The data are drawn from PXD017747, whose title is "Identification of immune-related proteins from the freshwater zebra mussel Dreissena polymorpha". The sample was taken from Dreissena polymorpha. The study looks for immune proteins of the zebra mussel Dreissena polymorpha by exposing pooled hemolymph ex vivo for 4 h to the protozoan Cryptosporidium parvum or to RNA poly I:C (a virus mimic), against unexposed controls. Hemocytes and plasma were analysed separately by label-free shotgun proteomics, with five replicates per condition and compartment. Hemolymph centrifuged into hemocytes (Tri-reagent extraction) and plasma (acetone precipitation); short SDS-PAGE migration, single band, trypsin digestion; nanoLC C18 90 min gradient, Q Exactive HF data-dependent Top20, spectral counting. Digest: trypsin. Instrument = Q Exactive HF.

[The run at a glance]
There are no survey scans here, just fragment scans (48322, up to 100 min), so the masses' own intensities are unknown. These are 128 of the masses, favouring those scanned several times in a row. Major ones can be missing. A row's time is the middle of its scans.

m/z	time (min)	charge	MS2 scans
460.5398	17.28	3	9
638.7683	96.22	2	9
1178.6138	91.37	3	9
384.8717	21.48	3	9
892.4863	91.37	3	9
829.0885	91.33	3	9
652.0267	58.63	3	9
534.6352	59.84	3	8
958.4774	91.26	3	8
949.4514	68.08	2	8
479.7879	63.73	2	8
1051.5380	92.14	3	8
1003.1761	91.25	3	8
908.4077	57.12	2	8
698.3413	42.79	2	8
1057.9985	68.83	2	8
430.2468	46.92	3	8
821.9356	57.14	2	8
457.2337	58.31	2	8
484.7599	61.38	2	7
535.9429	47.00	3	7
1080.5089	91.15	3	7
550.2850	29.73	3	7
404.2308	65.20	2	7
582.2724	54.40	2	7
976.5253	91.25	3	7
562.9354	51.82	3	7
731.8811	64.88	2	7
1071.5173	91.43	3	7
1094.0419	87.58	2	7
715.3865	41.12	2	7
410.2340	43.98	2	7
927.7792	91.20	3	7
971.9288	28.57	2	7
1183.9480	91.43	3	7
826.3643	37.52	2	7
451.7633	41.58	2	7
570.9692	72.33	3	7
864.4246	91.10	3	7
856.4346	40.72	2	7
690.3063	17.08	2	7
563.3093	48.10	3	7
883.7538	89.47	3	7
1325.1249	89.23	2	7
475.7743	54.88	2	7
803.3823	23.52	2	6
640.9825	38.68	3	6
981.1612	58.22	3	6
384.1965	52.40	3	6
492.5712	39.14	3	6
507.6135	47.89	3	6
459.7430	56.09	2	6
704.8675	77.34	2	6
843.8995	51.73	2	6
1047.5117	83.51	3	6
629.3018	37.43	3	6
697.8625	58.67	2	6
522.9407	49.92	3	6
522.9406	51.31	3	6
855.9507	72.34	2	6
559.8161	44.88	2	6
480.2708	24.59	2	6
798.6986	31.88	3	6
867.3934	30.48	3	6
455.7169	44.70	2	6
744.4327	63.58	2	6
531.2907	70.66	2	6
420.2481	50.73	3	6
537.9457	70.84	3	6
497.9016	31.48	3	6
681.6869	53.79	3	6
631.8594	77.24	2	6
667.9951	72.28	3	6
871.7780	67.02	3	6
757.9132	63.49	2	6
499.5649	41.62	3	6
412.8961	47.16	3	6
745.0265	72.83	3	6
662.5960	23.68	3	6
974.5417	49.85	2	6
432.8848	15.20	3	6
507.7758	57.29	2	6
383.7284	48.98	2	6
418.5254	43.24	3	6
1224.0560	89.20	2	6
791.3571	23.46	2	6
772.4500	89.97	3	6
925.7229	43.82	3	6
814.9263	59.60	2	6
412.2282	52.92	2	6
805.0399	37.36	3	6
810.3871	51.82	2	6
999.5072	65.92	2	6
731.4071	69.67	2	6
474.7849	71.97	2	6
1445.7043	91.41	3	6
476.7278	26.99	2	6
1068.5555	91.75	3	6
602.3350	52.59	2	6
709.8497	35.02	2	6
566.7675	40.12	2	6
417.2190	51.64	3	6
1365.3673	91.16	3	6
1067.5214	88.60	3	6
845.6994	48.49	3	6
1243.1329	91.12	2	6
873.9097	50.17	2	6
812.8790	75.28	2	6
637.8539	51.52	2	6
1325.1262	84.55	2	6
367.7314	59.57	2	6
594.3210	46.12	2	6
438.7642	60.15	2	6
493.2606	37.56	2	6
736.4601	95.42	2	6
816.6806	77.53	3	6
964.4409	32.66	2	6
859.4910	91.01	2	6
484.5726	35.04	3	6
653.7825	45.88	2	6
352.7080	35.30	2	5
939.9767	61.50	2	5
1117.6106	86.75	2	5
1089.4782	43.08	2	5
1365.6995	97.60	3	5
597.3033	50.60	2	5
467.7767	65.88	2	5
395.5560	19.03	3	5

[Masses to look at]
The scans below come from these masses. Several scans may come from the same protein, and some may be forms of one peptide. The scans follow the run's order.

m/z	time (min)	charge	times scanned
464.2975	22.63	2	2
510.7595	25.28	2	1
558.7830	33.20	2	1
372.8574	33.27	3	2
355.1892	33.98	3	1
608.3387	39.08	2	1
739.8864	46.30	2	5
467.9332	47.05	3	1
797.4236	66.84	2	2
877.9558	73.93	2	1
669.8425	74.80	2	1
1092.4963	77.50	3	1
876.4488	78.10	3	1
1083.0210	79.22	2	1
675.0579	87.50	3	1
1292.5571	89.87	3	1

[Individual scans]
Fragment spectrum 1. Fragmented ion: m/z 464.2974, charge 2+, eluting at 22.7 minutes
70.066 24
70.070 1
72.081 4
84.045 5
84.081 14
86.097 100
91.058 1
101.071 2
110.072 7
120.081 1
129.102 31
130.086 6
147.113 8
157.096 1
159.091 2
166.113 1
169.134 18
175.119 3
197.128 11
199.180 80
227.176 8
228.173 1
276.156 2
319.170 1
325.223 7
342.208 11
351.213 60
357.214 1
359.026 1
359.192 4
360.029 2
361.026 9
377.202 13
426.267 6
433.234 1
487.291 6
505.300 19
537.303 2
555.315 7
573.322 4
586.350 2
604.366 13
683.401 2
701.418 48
Call: LIPVKTEK
Estimated probability: 99%
Close rivals: n/a
From: Transglutaminase-like domain-containing protein (DPMN_165243, A0A9D4EVQ6)
Fragment assignments:
* 147.113 = y1
* 276.156 = y2
* 377.202 = y3
* 505.300 = y4
* 604.366 = y5
* 701.418 = y6
* 351.213 = y6²⁺
* 227.176 = b2
* 129.102 = y1-H2O
* 130.086 = y1-NH3
* 359.192 = y3-H2O
* 487.291 = y4-H2O
* 586.350 = y5-H2O
* 683.401 = y6-H2O
* 342.208 = y6-H2O²⁺
* 199.180 = a2
* 169.134 = internal-PV-CO
* 197.128 = internal-PV
* 325.223 = internal-PVK
* 555.315 = internal-PVKTE
* 70.066 = imm. P
* 72.081 = imm. V
* 84.045 = imm. E-H2O
* 84.081 = imm. K-NH3
* 86.097 = imm. L/I

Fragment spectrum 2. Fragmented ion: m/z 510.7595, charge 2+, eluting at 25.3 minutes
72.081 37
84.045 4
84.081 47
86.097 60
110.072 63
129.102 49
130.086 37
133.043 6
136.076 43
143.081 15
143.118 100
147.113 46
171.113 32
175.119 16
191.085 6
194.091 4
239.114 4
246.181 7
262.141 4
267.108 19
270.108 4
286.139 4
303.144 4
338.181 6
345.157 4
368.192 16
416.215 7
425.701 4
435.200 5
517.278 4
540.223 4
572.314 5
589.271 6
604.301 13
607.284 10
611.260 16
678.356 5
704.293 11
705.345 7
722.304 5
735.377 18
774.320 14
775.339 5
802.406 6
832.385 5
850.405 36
Call: GLDYRPGDK
Estimated probability: 99%
Close rivals: n/a
From: Transglutaminase-like domain-containing protein (DPMN_165243, A0A9D4EVQ6)
Fragment assignments:
* 147.113 = y1
* 262.141 = y2
* 416.215 = y4
* 572.314 = y5
* 735.377 = y6
* 368.192 = y6²⁺
* 850.405 = y7
* 171.113 = b2
* 286.139 = b3
* 129.102 = y1-H2O
* 130.086 = y1-NH3
* 143.118 = a2
* 270.108 = internal-PGD
* 435.200 = internal-DYR
* 84.081 = imm. K-NH3
* 86.097 = imm. L/I
* 136.076 = imm. Y

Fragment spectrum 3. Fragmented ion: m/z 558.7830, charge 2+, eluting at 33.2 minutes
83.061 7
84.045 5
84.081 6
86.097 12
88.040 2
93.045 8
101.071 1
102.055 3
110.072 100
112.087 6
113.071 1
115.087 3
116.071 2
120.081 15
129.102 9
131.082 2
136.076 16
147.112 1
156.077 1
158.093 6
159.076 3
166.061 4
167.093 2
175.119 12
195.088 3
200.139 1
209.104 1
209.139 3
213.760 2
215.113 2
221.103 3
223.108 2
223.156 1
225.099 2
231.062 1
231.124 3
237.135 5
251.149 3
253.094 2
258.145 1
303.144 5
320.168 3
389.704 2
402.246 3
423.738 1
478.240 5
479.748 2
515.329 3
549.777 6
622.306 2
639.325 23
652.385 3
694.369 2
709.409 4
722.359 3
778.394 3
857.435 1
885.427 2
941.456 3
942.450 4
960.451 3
Call: ASYRPFYGR
Estimated probability: 95%
Close rivals: n/a
From: Sushi domain-containing protein (DPMN_149980, A0A9D4FIF1)
Fragment assignments:
* 175.119 = y1
* 639.325 = y5
* 320.168 = y5²⁺
* 479.748 = y7²⁺
* 159.076 = b2
* 478.240 = b4
* 722.359 = b6
* 885.427 = b7
* 942.450 = b8
* 158.093 = y1-NH3
* 215.113 = y2-NH3
* 622.306 = y5-NH3
* 778.394 = y6-NH3
* 389.704 = y6-NH3²⁺
* 941.456 = y7-NH3
* 131.082 = a2
* 694.369 = a6
* 857.435 = a7
* 549.777 = p-H2O²⁺
* 112.087 = imm. R-NH3
* 120.081 = imm. F
* 136.076 = imm. Y

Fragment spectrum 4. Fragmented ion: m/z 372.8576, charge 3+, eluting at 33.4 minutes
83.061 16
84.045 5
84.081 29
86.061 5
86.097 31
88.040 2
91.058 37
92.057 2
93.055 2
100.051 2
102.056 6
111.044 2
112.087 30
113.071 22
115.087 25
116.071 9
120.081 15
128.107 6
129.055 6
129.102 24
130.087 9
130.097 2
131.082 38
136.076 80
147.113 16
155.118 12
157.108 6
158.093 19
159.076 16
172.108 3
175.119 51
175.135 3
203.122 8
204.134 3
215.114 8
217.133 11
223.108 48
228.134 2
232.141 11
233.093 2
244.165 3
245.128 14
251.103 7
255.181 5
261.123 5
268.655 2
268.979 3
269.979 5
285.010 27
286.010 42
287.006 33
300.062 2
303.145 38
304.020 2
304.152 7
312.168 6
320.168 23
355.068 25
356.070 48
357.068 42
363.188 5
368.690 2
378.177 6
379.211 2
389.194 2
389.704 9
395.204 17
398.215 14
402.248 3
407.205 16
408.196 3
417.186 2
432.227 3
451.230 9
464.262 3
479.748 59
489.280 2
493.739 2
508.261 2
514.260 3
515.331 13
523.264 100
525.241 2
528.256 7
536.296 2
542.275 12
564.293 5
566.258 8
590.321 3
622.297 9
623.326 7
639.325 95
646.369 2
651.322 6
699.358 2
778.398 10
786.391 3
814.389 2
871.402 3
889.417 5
Same neutral mass as scan 3, at another charge and at about the same time. Recurring here: scan 3's b2, y1, y5, y5²⁺ and y7²⁺.
Call: ASYRPFYGR
Estimated probability: 99%
Close rivals: n/a
From: Sushi domain-containing protein (DPMN_149980, A0A9D4FIF1)
Fragment assignments:
* 175.119 = y1
* 232.141 = y2
* 395.204 = y3
* 542.275 = y4
* 639.325 = y5
* 320.168 = y5²⁺
* 398.215 = y6²⁺
* 479.748 = y7²⁺
* 523.264 = y8²⁺
* 159.076 = b2
* 157.108 = y1-H2O
* 158.093 = y1-NH3
* 215.114 = y2-NH3
* 378.177 = y3-NH3
* 525.241 = y4-NH3
* 622.297 = y5-NH3
* 778.398 = y6-NH3
* 389.704 = y6-NH3²⁺
* 514.260 = y8-H2O²⁺
* 131.082 = a2
* 217.133 = internal-PF-CO
* 223.108 = internal-SY-CO
* 233.093 = internal-SY-H2O
* 245.128 = internal-PF
* 251.103 = internal-SY
* 389.194 = internal-SYR-H2O
* 407.205 = internal-SYR
* 564.293 = internal-YRPF
* 112.087 = imm. R-NH3
* 120.081 = imm. F
* 136.076 = imm. Y

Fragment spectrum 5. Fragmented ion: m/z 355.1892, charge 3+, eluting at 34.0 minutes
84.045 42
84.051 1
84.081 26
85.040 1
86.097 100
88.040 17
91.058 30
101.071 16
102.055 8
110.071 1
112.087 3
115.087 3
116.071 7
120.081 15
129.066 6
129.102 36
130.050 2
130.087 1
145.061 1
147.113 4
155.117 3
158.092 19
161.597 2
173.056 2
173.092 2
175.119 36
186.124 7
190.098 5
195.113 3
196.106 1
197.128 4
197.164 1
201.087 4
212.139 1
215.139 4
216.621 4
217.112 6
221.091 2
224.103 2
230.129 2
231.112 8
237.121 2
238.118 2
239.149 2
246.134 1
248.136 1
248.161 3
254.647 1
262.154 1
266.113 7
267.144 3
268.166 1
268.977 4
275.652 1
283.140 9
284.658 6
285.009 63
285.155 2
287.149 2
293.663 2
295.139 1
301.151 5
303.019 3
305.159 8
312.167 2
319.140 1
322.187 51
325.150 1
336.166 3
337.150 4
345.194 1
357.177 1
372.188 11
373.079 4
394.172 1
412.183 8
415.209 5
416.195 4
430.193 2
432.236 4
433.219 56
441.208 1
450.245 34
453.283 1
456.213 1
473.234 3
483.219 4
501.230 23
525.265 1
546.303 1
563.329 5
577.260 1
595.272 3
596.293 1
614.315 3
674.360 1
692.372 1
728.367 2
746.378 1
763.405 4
Call: DGKAELQFR
Estimated probability: 99%
Close rivals: n/a
From: Transglutaminase-like domain-containing protein (DPMN_165243, A0A9D4EVQ6)
Fragment assignments:
* 175.119 = y1
* 322.187 = y2
* 161.597 = y2²⁺
* 450.245 = y3
* 563.329 = y4
* 692.372 = y5
* 763.405 = y6
* 173.056 = b2
* 301.151 = b3
* 372.188 = b4
* 501.230 = b5
* 614.315 = b6
* 158.092 = y1-NH3
* 305.159 = y2-NH3
* 432.236 = y3-H2O
* 433.219 = y3-NH3
* 217.112 = y3-NH3²⁺
* 546.303 = y4-NH3
* 674.360 = y5-H2O
* 746.378 = y6-NH3
* 283.140 = b3-H2O
* 483.219 = b5-H2O
* 88.040 = a1
* 145.061 = a2
* 473.234 = a5
* 173.092 = internal-AE-CO
* 186.124 = internal-GK
* 201.087 = internal-AE
* 84.045 = imm. E-H2O
* 84.081 = imm. K-NH3
* 86.097 = imm. L/I
* 101.071 = imm. Q
* 102.055 = imm. E
* 112.087 = imm. R-NH3
* 120.081 = imm. F

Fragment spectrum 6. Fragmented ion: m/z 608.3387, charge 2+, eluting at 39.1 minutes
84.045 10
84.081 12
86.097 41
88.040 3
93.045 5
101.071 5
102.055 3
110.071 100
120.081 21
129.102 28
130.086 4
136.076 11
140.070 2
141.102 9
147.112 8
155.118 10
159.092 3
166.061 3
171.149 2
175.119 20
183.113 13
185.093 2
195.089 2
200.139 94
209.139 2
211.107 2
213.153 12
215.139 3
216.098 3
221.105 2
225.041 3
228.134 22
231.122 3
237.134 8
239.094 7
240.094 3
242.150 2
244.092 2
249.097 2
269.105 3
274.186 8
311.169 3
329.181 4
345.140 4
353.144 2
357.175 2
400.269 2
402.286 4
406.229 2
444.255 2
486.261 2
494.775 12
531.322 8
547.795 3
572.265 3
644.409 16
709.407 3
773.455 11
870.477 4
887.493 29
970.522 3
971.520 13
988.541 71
Call: NITNEIEKVR
Estimated probability: 99%
Close rivals: n/a
From: Transglutaminase-like domain-containing protein (DPMN_165243, A0A9D4EVQ6)
Fragment assignments:
* 175.119 = y1
* 274.186 = y2
* 402.286 = y3
* 531.322 = y4
* 644.409 = y5
* 773.455 = y6
* 887.493 = y7
* 444.255 = y7²⁺
* 988.541 = y8
* 494.775 = y8²⁺
* 228.134 = b2
* 329.181 = b3
* 572.265 = b5
* 870.477 = y7-NH3
* 970.522 = y8-H2O
* 971.520 = y8-NH3
* 486.261 = y8-NH3²⁺
* 211.107 = b2-NH3
* 311.169 = b3-H2O
* 200.139 = a2
* 215.139 = internal-IT
* 216.098 = internal-TN
* 244.092 = internal-NE
* 345.140 = internal-TNE
* 357.175 = internal-NEI
* 84.045 = imm. E-H2O
* 84.081 = imm. K-NH3
* 86.097 = imm. L/I
* 102.055 = imm. E

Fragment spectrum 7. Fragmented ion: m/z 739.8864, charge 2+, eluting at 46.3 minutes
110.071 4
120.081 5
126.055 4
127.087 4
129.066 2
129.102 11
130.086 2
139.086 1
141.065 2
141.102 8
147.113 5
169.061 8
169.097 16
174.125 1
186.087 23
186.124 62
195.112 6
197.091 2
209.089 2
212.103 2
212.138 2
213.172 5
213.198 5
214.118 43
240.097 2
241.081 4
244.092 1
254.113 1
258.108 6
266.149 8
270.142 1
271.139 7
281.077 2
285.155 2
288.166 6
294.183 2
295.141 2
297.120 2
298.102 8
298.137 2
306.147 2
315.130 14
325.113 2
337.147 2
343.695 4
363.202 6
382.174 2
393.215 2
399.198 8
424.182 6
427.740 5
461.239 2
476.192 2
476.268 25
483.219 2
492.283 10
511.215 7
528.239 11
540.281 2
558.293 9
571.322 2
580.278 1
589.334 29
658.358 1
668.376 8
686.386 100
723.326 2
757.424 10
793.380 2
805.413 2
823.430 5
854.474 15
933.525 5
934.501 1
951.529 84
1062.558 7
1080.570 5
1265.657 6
Call: NVGQEPPAPPPTFK
Estimated probability: 99%
Close rivals: n/a
From: Transglutaminase-like domain-containing protein (DPMN_165243, A0A9D4EVQ6)
Fragment assignments:
* 147.113 = y1
* 294.183 = y2
* 492.283 = y4
* 589.334 = y5
* 686.386 = y6
* 757.424 = y7
* 854.474 = y8
* 427.740 = y8²⁺
* 951.529 = y9
* 476.268 = y9²⁺
* 1080.570 = y10
* 1265.657 = y12
* 214.118 = b2
* 271.139 = b3
* 399.198 = b4
* 528.239 = b5
* 793.380 = b8
* 129.102 = y1-H2O
* 130.086 = y1-NH3
* 571.322 = y5-H2O
* 668.376 = y6-H2O
* 933.525 = y9-H2O
* 934.501 = y9-NH3
* 1062.558 = y10-H2O
* 197.091 = b2-NH3
* 254.113 = b3-NH3
* 382.174 = b4-NH3
* 511.215 = b5-NH3
* 186.124 = a2
* 141.102 = internal-PA-CO
* 169.097 = internal-PA
* 186.087 = internal-GQ
* 195.112 = internal-PP
* 240.097 = internal-QE-H2O
* 258.108 = internal-QE
* 266.149 = internal-PPA
* 285.155 = internal-VGQ
* 297.120 = internal-GQE-H2O
* 315.130 = internal-GQE
* 363.202 = internal-PPAP
* 393.215 = internal-PPPT
* 540.281 = internal-PPPTF
* 120.081 = imm. F

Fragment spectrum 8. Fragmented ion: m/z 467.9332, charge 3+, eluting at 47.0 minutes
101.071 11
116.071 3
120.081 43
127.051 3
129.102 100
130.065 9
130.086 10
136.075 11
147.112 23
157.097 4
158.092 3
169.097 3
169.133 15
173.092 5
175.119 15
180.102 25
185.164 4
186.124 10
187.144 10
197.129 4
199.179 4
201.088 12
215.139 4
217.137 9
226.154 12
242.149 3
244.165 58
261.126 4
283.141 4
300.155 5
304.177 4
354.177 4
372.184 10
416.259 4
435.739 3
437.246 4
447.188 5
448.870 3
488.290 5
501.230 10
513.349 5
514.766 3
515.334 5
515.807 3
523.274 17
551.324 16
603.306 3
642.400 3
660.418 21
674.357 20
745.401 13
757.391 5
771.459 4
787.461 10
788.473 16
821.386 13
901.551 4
Relative to scan 5, this peptide measures about 338.23 Da heavier. Shared peaks include that scan's b4 and b5. Shifted by that mass: that scan's y1 to 513.349 (y4 here), y2 to 660.418 (y5 here), y3 to 788.473 (y6 here), y4 to 901.551 (y7 here).
Call: DGKAELQFRIPK
Estimated probability: 99%
Close rivals: n/a
From: Transglutaminase-like domain-containing protein (DPMN_165243, A0A9D4EVQ6)
Fragment assignments:
* 147.112 = y1
* 244.165 = y2
* 513.349 = y4
* 660.418 = y5
* 788.473 = y6
* 901.551 = y7
* 515.807 = y8²⁺
* 551.324 = y9²⁺
* 372.184 = b4
* 501.230 = b5
* 523.274 = b9²⁺
* 129.102 = y1-H2O
* 130.086 = y1-NH3
* 226.154 = y2-H2O
* 771.459 = y6-NH3
* 283.141 = b3-H2O
* 354.177 = b4-H2O
* 514.766 = b9-NH3²⁺
* 101.071 = imm. Q
* 120.081 = imm. F

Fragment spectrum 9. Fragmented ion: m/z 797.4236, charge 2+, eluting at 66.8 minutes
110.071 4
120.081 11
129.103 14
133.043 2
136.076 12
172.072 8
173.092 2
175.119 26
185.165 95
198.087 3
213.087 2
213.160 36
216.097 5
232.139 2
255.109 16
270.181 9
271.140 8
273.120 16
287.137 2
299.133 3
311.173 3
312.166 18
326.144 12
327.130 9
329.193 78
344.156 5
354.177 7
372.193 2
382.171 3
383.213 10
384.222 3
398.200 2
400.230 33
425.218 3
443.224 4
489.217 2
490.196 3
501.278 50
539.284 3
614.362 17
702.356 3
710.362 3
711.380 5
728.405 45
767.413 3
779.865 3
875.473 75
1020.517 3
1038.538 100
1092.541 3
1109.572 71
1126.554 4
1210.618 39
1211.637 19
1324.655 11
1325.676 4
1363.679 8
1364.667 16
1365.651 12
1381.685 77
Call: IVGNTAYFNITAPGR
Estimated probability: 99%
Close rivals: n/a
From: Transglutaminase-like domain-containing protein (DPMN_165243, A0A9D4EVQ6)
Fragment assignments:
* 175.119 = y1
* 232.139 = y2
* 329.193 = y3
* 400.230 = y4
* 501.278 = y5
* 614.362 = y6
* 728.405 = y7
* 875.473 = y8
* 1038.538 = y9
* 1109.572 = y10
* 1210.618 = y11
* 1324.655 = y12
* 1381.685 = y13
* 213.160 = b2
* 270.181 = b3
* 384.222 = b4
* 312.166 = y3-NH3
* 711.380 = y7-NH3
* 1020.517 = y9-H2O
* 1092.541 = y10-NH3
* 1363.679 = y13-H2O
* 1364.667 = y13-NH3
* 539.284 = b6-NH3
* 185.165 = a2
* 172.072 = internal-GN
* 173.092 = internal-TA
* 198.087 = internal-NT-H2O
* 216.097 = internal-NT
* 255.109 = internal-GNT-H2O
* 271.140 = internal-VGN
* 273.120 = internal-GNT
* 287.137 = internal-NTA
* 344.156 = internal-GNTA
* 120.081 = imm. F
* 136.076 = imm. Y

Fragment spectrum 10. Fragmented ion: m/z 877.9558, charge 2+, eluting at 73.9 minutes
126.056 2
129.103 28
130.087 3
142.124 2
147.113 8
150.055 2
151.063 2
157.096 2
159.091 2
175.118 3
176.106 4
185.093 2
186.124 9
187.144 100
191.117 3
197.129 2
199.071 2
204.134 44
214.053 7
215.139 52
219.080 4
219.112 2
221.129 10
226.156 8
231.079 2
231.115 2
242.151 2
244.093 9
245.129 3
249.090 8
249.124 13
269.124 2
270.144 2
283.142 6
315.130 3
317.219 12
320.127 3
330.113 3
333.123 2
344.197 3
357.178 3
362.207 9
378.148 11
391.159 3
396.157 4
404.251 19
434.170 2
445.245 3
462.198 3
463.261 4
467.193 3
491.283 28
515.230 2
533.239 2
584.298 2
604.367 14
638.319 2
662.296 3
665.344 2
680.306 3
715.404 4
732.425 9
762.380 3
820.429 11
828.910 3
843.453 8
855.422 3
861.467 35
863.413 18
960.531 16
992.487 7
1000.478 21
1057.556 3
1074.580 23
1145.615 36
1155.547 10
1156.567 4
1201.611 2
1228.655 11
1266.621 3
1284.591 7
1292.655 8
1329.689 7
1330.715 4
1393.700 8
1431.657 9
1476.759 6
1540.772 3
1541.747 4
Call: unidentified

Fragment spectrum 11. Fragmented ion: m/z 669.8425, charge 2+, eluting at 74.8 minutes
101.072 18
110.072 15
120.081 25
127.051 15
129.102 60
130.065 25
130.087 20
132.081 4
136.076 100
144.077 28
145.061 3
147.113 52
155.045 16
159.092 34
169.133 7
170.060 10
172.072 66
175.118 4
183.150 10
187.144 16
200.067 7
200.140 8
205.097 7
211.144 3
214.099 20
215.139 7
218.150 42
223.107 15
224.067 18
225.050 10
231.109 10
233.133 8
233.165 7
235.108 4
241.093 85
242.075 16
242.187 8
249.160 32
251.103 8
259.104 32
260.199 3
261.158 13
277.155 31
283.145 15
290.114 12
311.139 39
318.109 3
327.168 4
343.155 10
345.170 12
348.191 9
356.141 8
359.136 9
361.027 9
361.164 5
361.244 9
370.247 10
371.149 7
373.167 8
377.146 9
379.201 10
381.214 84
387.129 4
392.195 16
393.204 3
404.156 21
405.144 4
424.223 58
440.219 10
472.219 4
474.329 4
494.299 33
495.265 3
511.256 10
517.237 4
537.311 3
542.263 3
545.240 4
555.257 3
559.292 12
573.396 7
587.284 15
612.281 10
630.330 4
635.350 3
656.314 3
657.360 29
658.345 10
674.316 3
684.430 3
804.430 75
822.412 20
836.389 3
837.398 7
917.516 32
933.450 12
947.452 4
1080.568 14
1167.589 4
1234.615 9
Call: NGSYIFYIYAK
Estimated probability: 99%
Close rivals: n/a
From: Transglutaminase-like domain-containing protein (DPMN_165243, A0A9D4EVQ6)
Fragment assignments:
* 147.113 = y1
* 218.150 = y2
* 381.214 = y3
* 494.299 = y4
* 657.360 = y5
* 804.430 = y6
* 917.516 = y7
* 1080.568 = y8
* 172.072 = b2
* 259.104 = b3
* 129.102 = y1-H2O
* 130.087 = y1-NH3
* 200.140 = y2-H2O
* 155.045 = b2-NH3
* 241.093 = b3-H2O
* 242.075 = b3-NH3
* 404.156 = b4-H2O
* 405.144 = b4-NH3
* 517.237 = b5-H2O
* 144.077 = a2
* 231.109 = a3
* 127.051 = internal-GS-H2O
* 145.061 = internal-GS
* 223.107 = internal-SY-CO
* 233.165 = internal-IF-CO
* 235.108 = internal-YA
* 249.160 = internal-YI-CO
* 251.103 = internal-SY
* 261.158 = internal-IF
* 277.155 = internal-YI
* 283.145 = internal-FY-CO
* 311.139 = internal-FY
* 348.191 = internal-IYA
* 424.223 = internal-YIF
* 440.219 = internal-YIY
* 511.256 = internal-SYIF
* 537.311 = internal-IFYI
* 587.284 = internal-YIFY
* 120.081 = imm. F
* 136.076 = imm. Y

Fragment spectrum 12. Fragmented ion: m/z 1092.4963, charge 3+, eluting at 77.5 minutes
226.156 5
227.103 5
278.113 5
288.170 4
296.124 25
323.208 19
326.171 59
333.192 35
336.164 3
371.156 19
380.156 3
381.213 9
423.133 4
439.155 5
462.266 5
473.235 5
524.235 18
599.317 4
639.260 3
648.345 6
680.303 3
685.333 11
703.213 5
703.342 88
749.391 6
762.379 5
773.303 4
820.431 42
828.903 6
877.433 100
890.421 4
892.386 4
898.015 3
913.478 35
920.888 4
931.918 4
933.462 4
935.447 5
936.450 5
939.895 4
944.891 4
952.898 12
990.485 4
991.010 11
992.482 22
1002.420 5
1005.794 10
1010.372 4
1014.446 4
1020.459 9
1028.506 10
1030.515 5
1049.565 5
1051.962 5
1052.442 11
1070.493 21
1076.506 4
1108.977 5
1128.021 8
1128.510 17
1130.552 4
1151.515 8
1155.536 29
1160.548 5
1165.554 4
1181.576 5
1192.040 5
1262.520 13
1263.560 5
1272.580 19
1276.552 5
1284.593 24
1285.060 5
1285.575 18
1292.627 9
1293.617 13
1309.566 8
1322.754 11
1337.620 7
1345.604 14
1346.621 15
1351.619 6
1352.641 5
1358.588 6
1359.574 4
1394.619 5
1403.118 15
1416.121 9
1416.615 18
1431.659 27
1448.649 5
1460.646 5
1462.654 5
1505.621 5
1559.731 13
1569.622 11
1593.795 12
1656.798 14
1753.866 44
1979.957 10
Call: unassigned

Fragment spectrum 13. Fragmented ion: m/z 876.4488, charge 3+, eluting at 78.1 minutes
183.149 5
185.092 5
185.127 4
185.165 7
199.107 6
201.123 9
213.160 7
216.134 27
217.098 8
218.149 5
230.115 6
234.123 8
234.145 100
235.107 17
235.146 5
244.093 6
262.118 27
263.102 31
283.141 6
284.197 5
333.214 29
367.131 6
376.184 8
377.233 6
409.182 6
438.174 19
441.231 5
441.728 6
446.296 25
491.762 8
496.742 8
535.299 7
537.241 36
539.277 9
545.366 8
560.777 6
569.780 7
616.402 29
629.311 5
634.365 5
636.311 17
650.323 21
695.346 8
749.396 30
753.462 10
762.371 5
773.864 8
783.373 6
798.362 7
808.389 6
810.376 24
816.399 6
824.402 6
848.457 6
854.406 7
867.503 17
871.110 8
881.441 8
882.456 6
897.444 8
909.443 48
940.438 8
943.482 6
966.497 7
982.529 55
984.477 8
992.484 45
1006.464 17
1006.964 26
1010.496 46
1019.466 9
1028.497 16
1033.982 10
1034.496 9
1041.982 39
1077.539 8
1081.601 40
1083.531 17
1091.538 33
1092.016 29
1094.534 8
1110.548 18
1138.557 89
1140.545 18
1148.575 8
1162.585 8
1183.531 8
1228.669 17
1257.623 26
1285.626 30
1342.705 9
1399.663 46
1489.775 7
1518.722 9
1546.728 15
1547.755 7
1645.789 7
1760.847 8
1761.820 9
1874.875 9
Call: FDIYRDVTQFNFVDNHAVLVSK
Estimated probability: 99%
Close rivals: n/a
From: Transglutaminase-like domain-containing protein (DPMN_165243, A0A9D4EVQ6)
Fragment assignments:
* 234.145 = y2
* 333.214 = y3
* 446.296 = y4
* 545.366 = y5
* 616.402 = y6
* 753.462 = y7
* 377.233 = y7²⁺
* 867.503 = y8
* 982.529 = y9
* 491.762 = y9²⁺
* 1081.601 = y10
* 1228.669 = y11
* 1342.705 = y12
* 1489.775 = y13
* 263.102 = b2
* 376.184 = b3
* 695.346 = b5
* 810.376 = b6
* 909.443 = b7
* 1010.496 = b8
* 1138.557 = b9
* 569.780 = b9²⁺
* 1285.626 = b10
* 1399.663 = b11
* 1546.728 = b12
* 773.864 = b12²⁺
* 1645.789 = b13
* 1760.847 = b14
* 1874.875 = b15
* 1006.464 = b16²⁺
* 1041.982 = b17²⁺
* 1091.538 = b18²⁺
* 216.134 = y2-H2O
* 992.484 = b8-H2O
* 496.742 = b8-H2O²⁺
* 560.777 = b9-H2O²⁺
* 235.107 = a2
* 1110.548 = a9
* 1257.623 = a10
* 185.165 = internal-VL-CO
* 201.123 = internal-VT
* 213.160 = internal-VL
* 230.115 = internal-TQ
* 234.123 = internal-FN-CO
* 262.118 = internal-FN
* 284.197 = internal-AVL
* 438.174 = internal-DNHA
* 537.241 = internal-QFNF
* 1006.964 = b16²⁺ iso1

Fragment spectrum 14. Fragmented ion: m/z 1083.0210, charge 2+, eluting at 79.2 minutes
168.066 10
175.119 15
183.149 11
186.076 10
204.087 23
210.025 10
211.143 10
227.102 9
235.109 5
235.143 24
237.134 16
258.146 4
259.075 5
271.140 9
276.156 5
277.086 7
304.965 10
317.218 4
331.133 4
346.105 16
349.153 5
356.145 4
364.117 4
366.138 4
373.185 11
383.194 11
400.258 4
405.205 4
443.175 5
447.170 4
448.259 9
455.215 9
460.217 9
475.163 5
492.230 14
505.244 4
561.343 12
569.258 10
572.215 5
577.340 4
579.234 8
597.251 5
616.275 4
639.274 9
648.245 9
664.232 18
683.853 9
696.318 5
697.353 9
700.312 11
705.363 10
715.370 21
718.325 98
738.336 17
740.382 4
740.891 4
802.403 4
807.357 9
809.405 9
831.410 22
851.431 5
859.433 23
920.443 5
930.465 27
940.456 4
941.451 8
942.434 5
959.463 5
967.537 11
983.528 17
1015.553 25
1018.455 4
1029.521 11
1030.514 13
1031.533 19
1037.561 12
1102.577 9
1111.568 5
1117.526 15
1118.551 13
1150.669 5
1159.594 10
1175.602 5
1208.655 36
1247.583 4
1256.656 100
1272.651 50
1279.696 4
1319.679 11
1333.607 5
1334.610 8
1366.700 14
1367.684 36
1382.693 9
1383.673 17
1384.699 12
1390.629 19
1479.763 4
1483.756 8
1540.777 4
Call: EM[Oxidation]SFNGVQPGSPEEVLMGLK
Estimated probability: 99%
Close rivals: n/a
From: Transglutaminase-like domain-containing protein (DPMN_165243, A0A9D4EVQ6)
Fragment assignments:
* 317.218 = y3
* 448.259 = y4
* 561.343 = y5
* 1015.553 = y9
* 1102.577 = y10
* 1159.594 = y11
* 1256.656 = y12
* 1384.699 = y13
* 1483.756 = y14
* 1540.777 = y15
* 277.086 = b2
* 364.117 = b3
* 1366.700 = y13-H2O
* 1367.684 = y13-NH3
* 683.853 = y13-H2O²⁺
* 259.075 = b2-H2O
* 346.105 = b3-H2O
* 664.232 = b6-H2O
* 942.434 = b9-CH4SO
* 271.140 = internal-NGV
* 349.153 = internal-SFN
* 356.145 = internal-PEE
* 443.175 = internal-SPEE
* 455.215 = internal-PEEV
* 597.251 = internal-PGSPEE

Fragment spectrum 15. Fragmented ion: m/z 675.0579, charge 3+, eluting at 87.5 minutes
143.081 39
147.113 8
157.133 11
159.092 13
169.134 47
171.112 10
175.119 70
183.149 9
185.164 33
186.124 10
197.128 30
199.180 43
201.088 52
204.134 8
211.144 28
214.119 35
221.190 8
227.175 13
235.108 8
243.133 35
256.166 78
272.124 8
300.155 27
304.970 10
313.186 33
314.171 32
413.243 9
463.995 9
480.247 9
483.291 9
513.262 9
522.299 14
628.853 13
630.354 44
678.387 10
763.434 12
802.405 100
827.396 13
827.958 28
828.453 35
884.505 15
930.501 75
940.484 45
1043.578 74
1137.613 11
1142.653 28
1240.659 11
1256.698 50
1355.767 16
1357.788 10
Call: AALLEAVVNVIKGDNLLDR
Estimated probability: 99%
Close rivals: n/a
From: (S)-3-amino-2-methylpropionate transaminase (DPMN_032975, A0A9D4RIS5)
Fragment assignments:
* 175.119 = y1
* 630.354 = y5
* 802.405 = y7
* 930.501 = y8
* 1043.578 = y9
* 522.299 = y9²⁺
* 1142.653 = y10
* 1256.698 = y11
* 628.853 = y11²⁺
* 1355.767 = y12
* 678.387 = y12²⁺
* 763.434 = y14²⁺
* 827.958 = y15²⁺
* 884.505 = y16²⁺
* 143.081 = b2
* 256.166 = b3
* 171.112 = internal-AV
* 186.124 = internal-KG
* 199.180 = internal-LL-CO
* 201.088 = internal-EA
* 214.119 = internal-VN
* 227.175 = internal-LL
* 243.133 = internal-LE
* 300.155 = internal-EAV
* 313.186 = internal-VVN
* 314.171 = internal-LEA
* 413.243 = internal-LEAV
* 828.453 = y15²⁺ iso1

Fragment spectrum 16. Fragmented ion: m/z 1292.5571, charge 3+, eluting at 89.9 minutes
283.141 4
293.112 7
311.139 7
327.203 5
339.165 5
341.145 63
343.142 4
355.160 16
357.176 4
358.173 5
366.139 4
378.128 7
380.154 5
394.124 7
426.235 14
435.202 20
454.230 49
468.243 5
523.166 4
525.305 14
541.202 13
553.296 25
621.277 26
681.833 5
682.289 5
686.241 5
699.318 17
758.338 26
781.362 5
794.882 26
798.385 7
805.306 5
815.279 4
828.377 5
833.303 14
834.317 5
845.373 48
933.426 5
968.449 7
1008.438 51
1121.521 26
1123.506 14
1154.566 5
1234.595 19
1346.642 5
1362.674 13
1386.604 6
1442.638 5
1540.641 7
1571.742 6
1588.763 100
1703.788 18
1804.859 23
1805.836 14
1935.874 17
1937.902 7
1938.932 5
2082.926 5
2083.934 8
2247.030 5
Call: NMPENLVYEYDDFYFMTDPEQLIYSHWC[Carbamidomethyl]QK
Estimated probability: 99%
Close rivals: n/a
From: Transglutaminase-like domain-containing protein (DPMN_165243, A0A9D4EVQ6)
Fragment assignments:
* 435.202 = y3
* 621.277 = y4
* 311.139 = y4²⁺
* 758.338 = y5
* 845.373 = y6
* 1008.438 = y7
* 1121.521 = y8
* 1234.595 = y9
* 1362.674 = y10
* 681.833 = y10²⁺
* 1588.763 = y12
* 794.882 = y12²⁺
* 1703.788 = y13
* 1804.859 = y14
* 1935.874 = y15
* 968.449 = y15²⁺
* 2082.926 = y16
* 1123.506 = y17²⁺
* 343.142 = b3
* 699.318 = b6
* 798.385 = b7
* 1571.742 = y12-NH3
* 682.289 = b6-NH3
* 781.362 = b7-NH3
* 293.112 = internal-YE
* 327.203 = internal-NLV
* 339.165 = internal-ENL-H2O
* 341.145 = internal-PEN
* 355.160 = internal-PEQ
* 357.176 = internal-ENL
* 378.128 = internal-DDF
* 394.124 = internal-YDD
* 454.230 = internal-PENL
* 468.243 = internal-PEQL
* 523.166 = internal-EYDD
* 553.296 = internal-PENLV
* 2083.934 = y16 iso1

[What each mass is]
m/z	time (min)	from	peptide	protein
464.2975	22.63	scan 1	LIPVKTEK	Transglutaminase-like domain-containing protein (A0A9D4EVQ6)
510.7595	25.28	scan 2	GLDYRPGDK	Transglutaminase-like domain-containing protein (A0A9D4EVQ6)
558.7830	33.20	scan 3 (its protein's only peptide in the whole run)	ASYRPFYGR	Sushi domain-containing protein (A0A9D4FIF1) (rests on one peptide)
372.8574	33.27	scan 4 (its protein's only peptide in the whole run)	ASYRPFYGR	Sushi domain-containing protein (A0A9D4FIF1) (rests on one peptide)
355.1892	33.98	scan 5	DGKAELQFR	Transglutaminase-like domain-containing protein (A0A9D4EVQ6)
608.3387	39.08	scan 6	NITNEIEKVR	Transglutaminase-like domain-containing protein (A0A9D4EVQ6)
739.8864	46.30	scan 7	NVGQEPPAPPPTFK	Transglutaminase-like domain-containing protein (A0A9D4EVQ6)
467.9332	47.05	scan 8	DGKAELQFRIPK	Transglutaminase-like domain-containing protein (A0A9D4EVQ6)
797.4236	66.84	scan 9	IVGNTAYFNITAPGR	Transglutaminase-like domain-containing protein (A0A9D4EVQ6)
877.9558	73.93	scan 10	unknown	-
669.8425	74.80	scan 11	NGSYIFYIYAK	Transglutaminase-like domain-containing protein (A0A9D4EVQ6)
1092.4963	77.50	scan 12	unknown	-
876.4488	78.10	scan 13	FDIYRDVTQFNFVDNHAVLVSK	Transglutaminase-like domain-containing protein (A0A9D4EVQ6)
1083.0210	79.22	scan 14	EM[Oxidation]SFNGVQPGSPEEVLMGLK	Transglutaminase-like domain-containing protein (A0A9D4EVQ6)
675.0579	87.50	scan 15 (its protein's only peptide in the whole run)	AALLEAVVNVIKGDNLLDR	(S)-3-amino-2-methylpropionate transaminase (A0A9D4RIS5) (rests on one peptide)
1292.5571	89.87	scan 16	NMPENLVYEYDDFYFMTDPEQLIYSHWC[Carbamidomethyl]QK	Transglutaminase-like domain-containing protein (A0A9D4EVQ6)

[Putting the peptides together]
- Scans 1, 2, 5, 6, 7, 8, 9, 11, 13, 14 and 16: 11 peptides of Transglutaminase-like domain-containing protein (DPMN_165243, A0A9D4EVQ6). These scans cover residues 29-50, 139-147, 183-212, 596-617, 674-683, 696-715, 919-929, 993-1004 and 1030-1044 of its 1299 residues.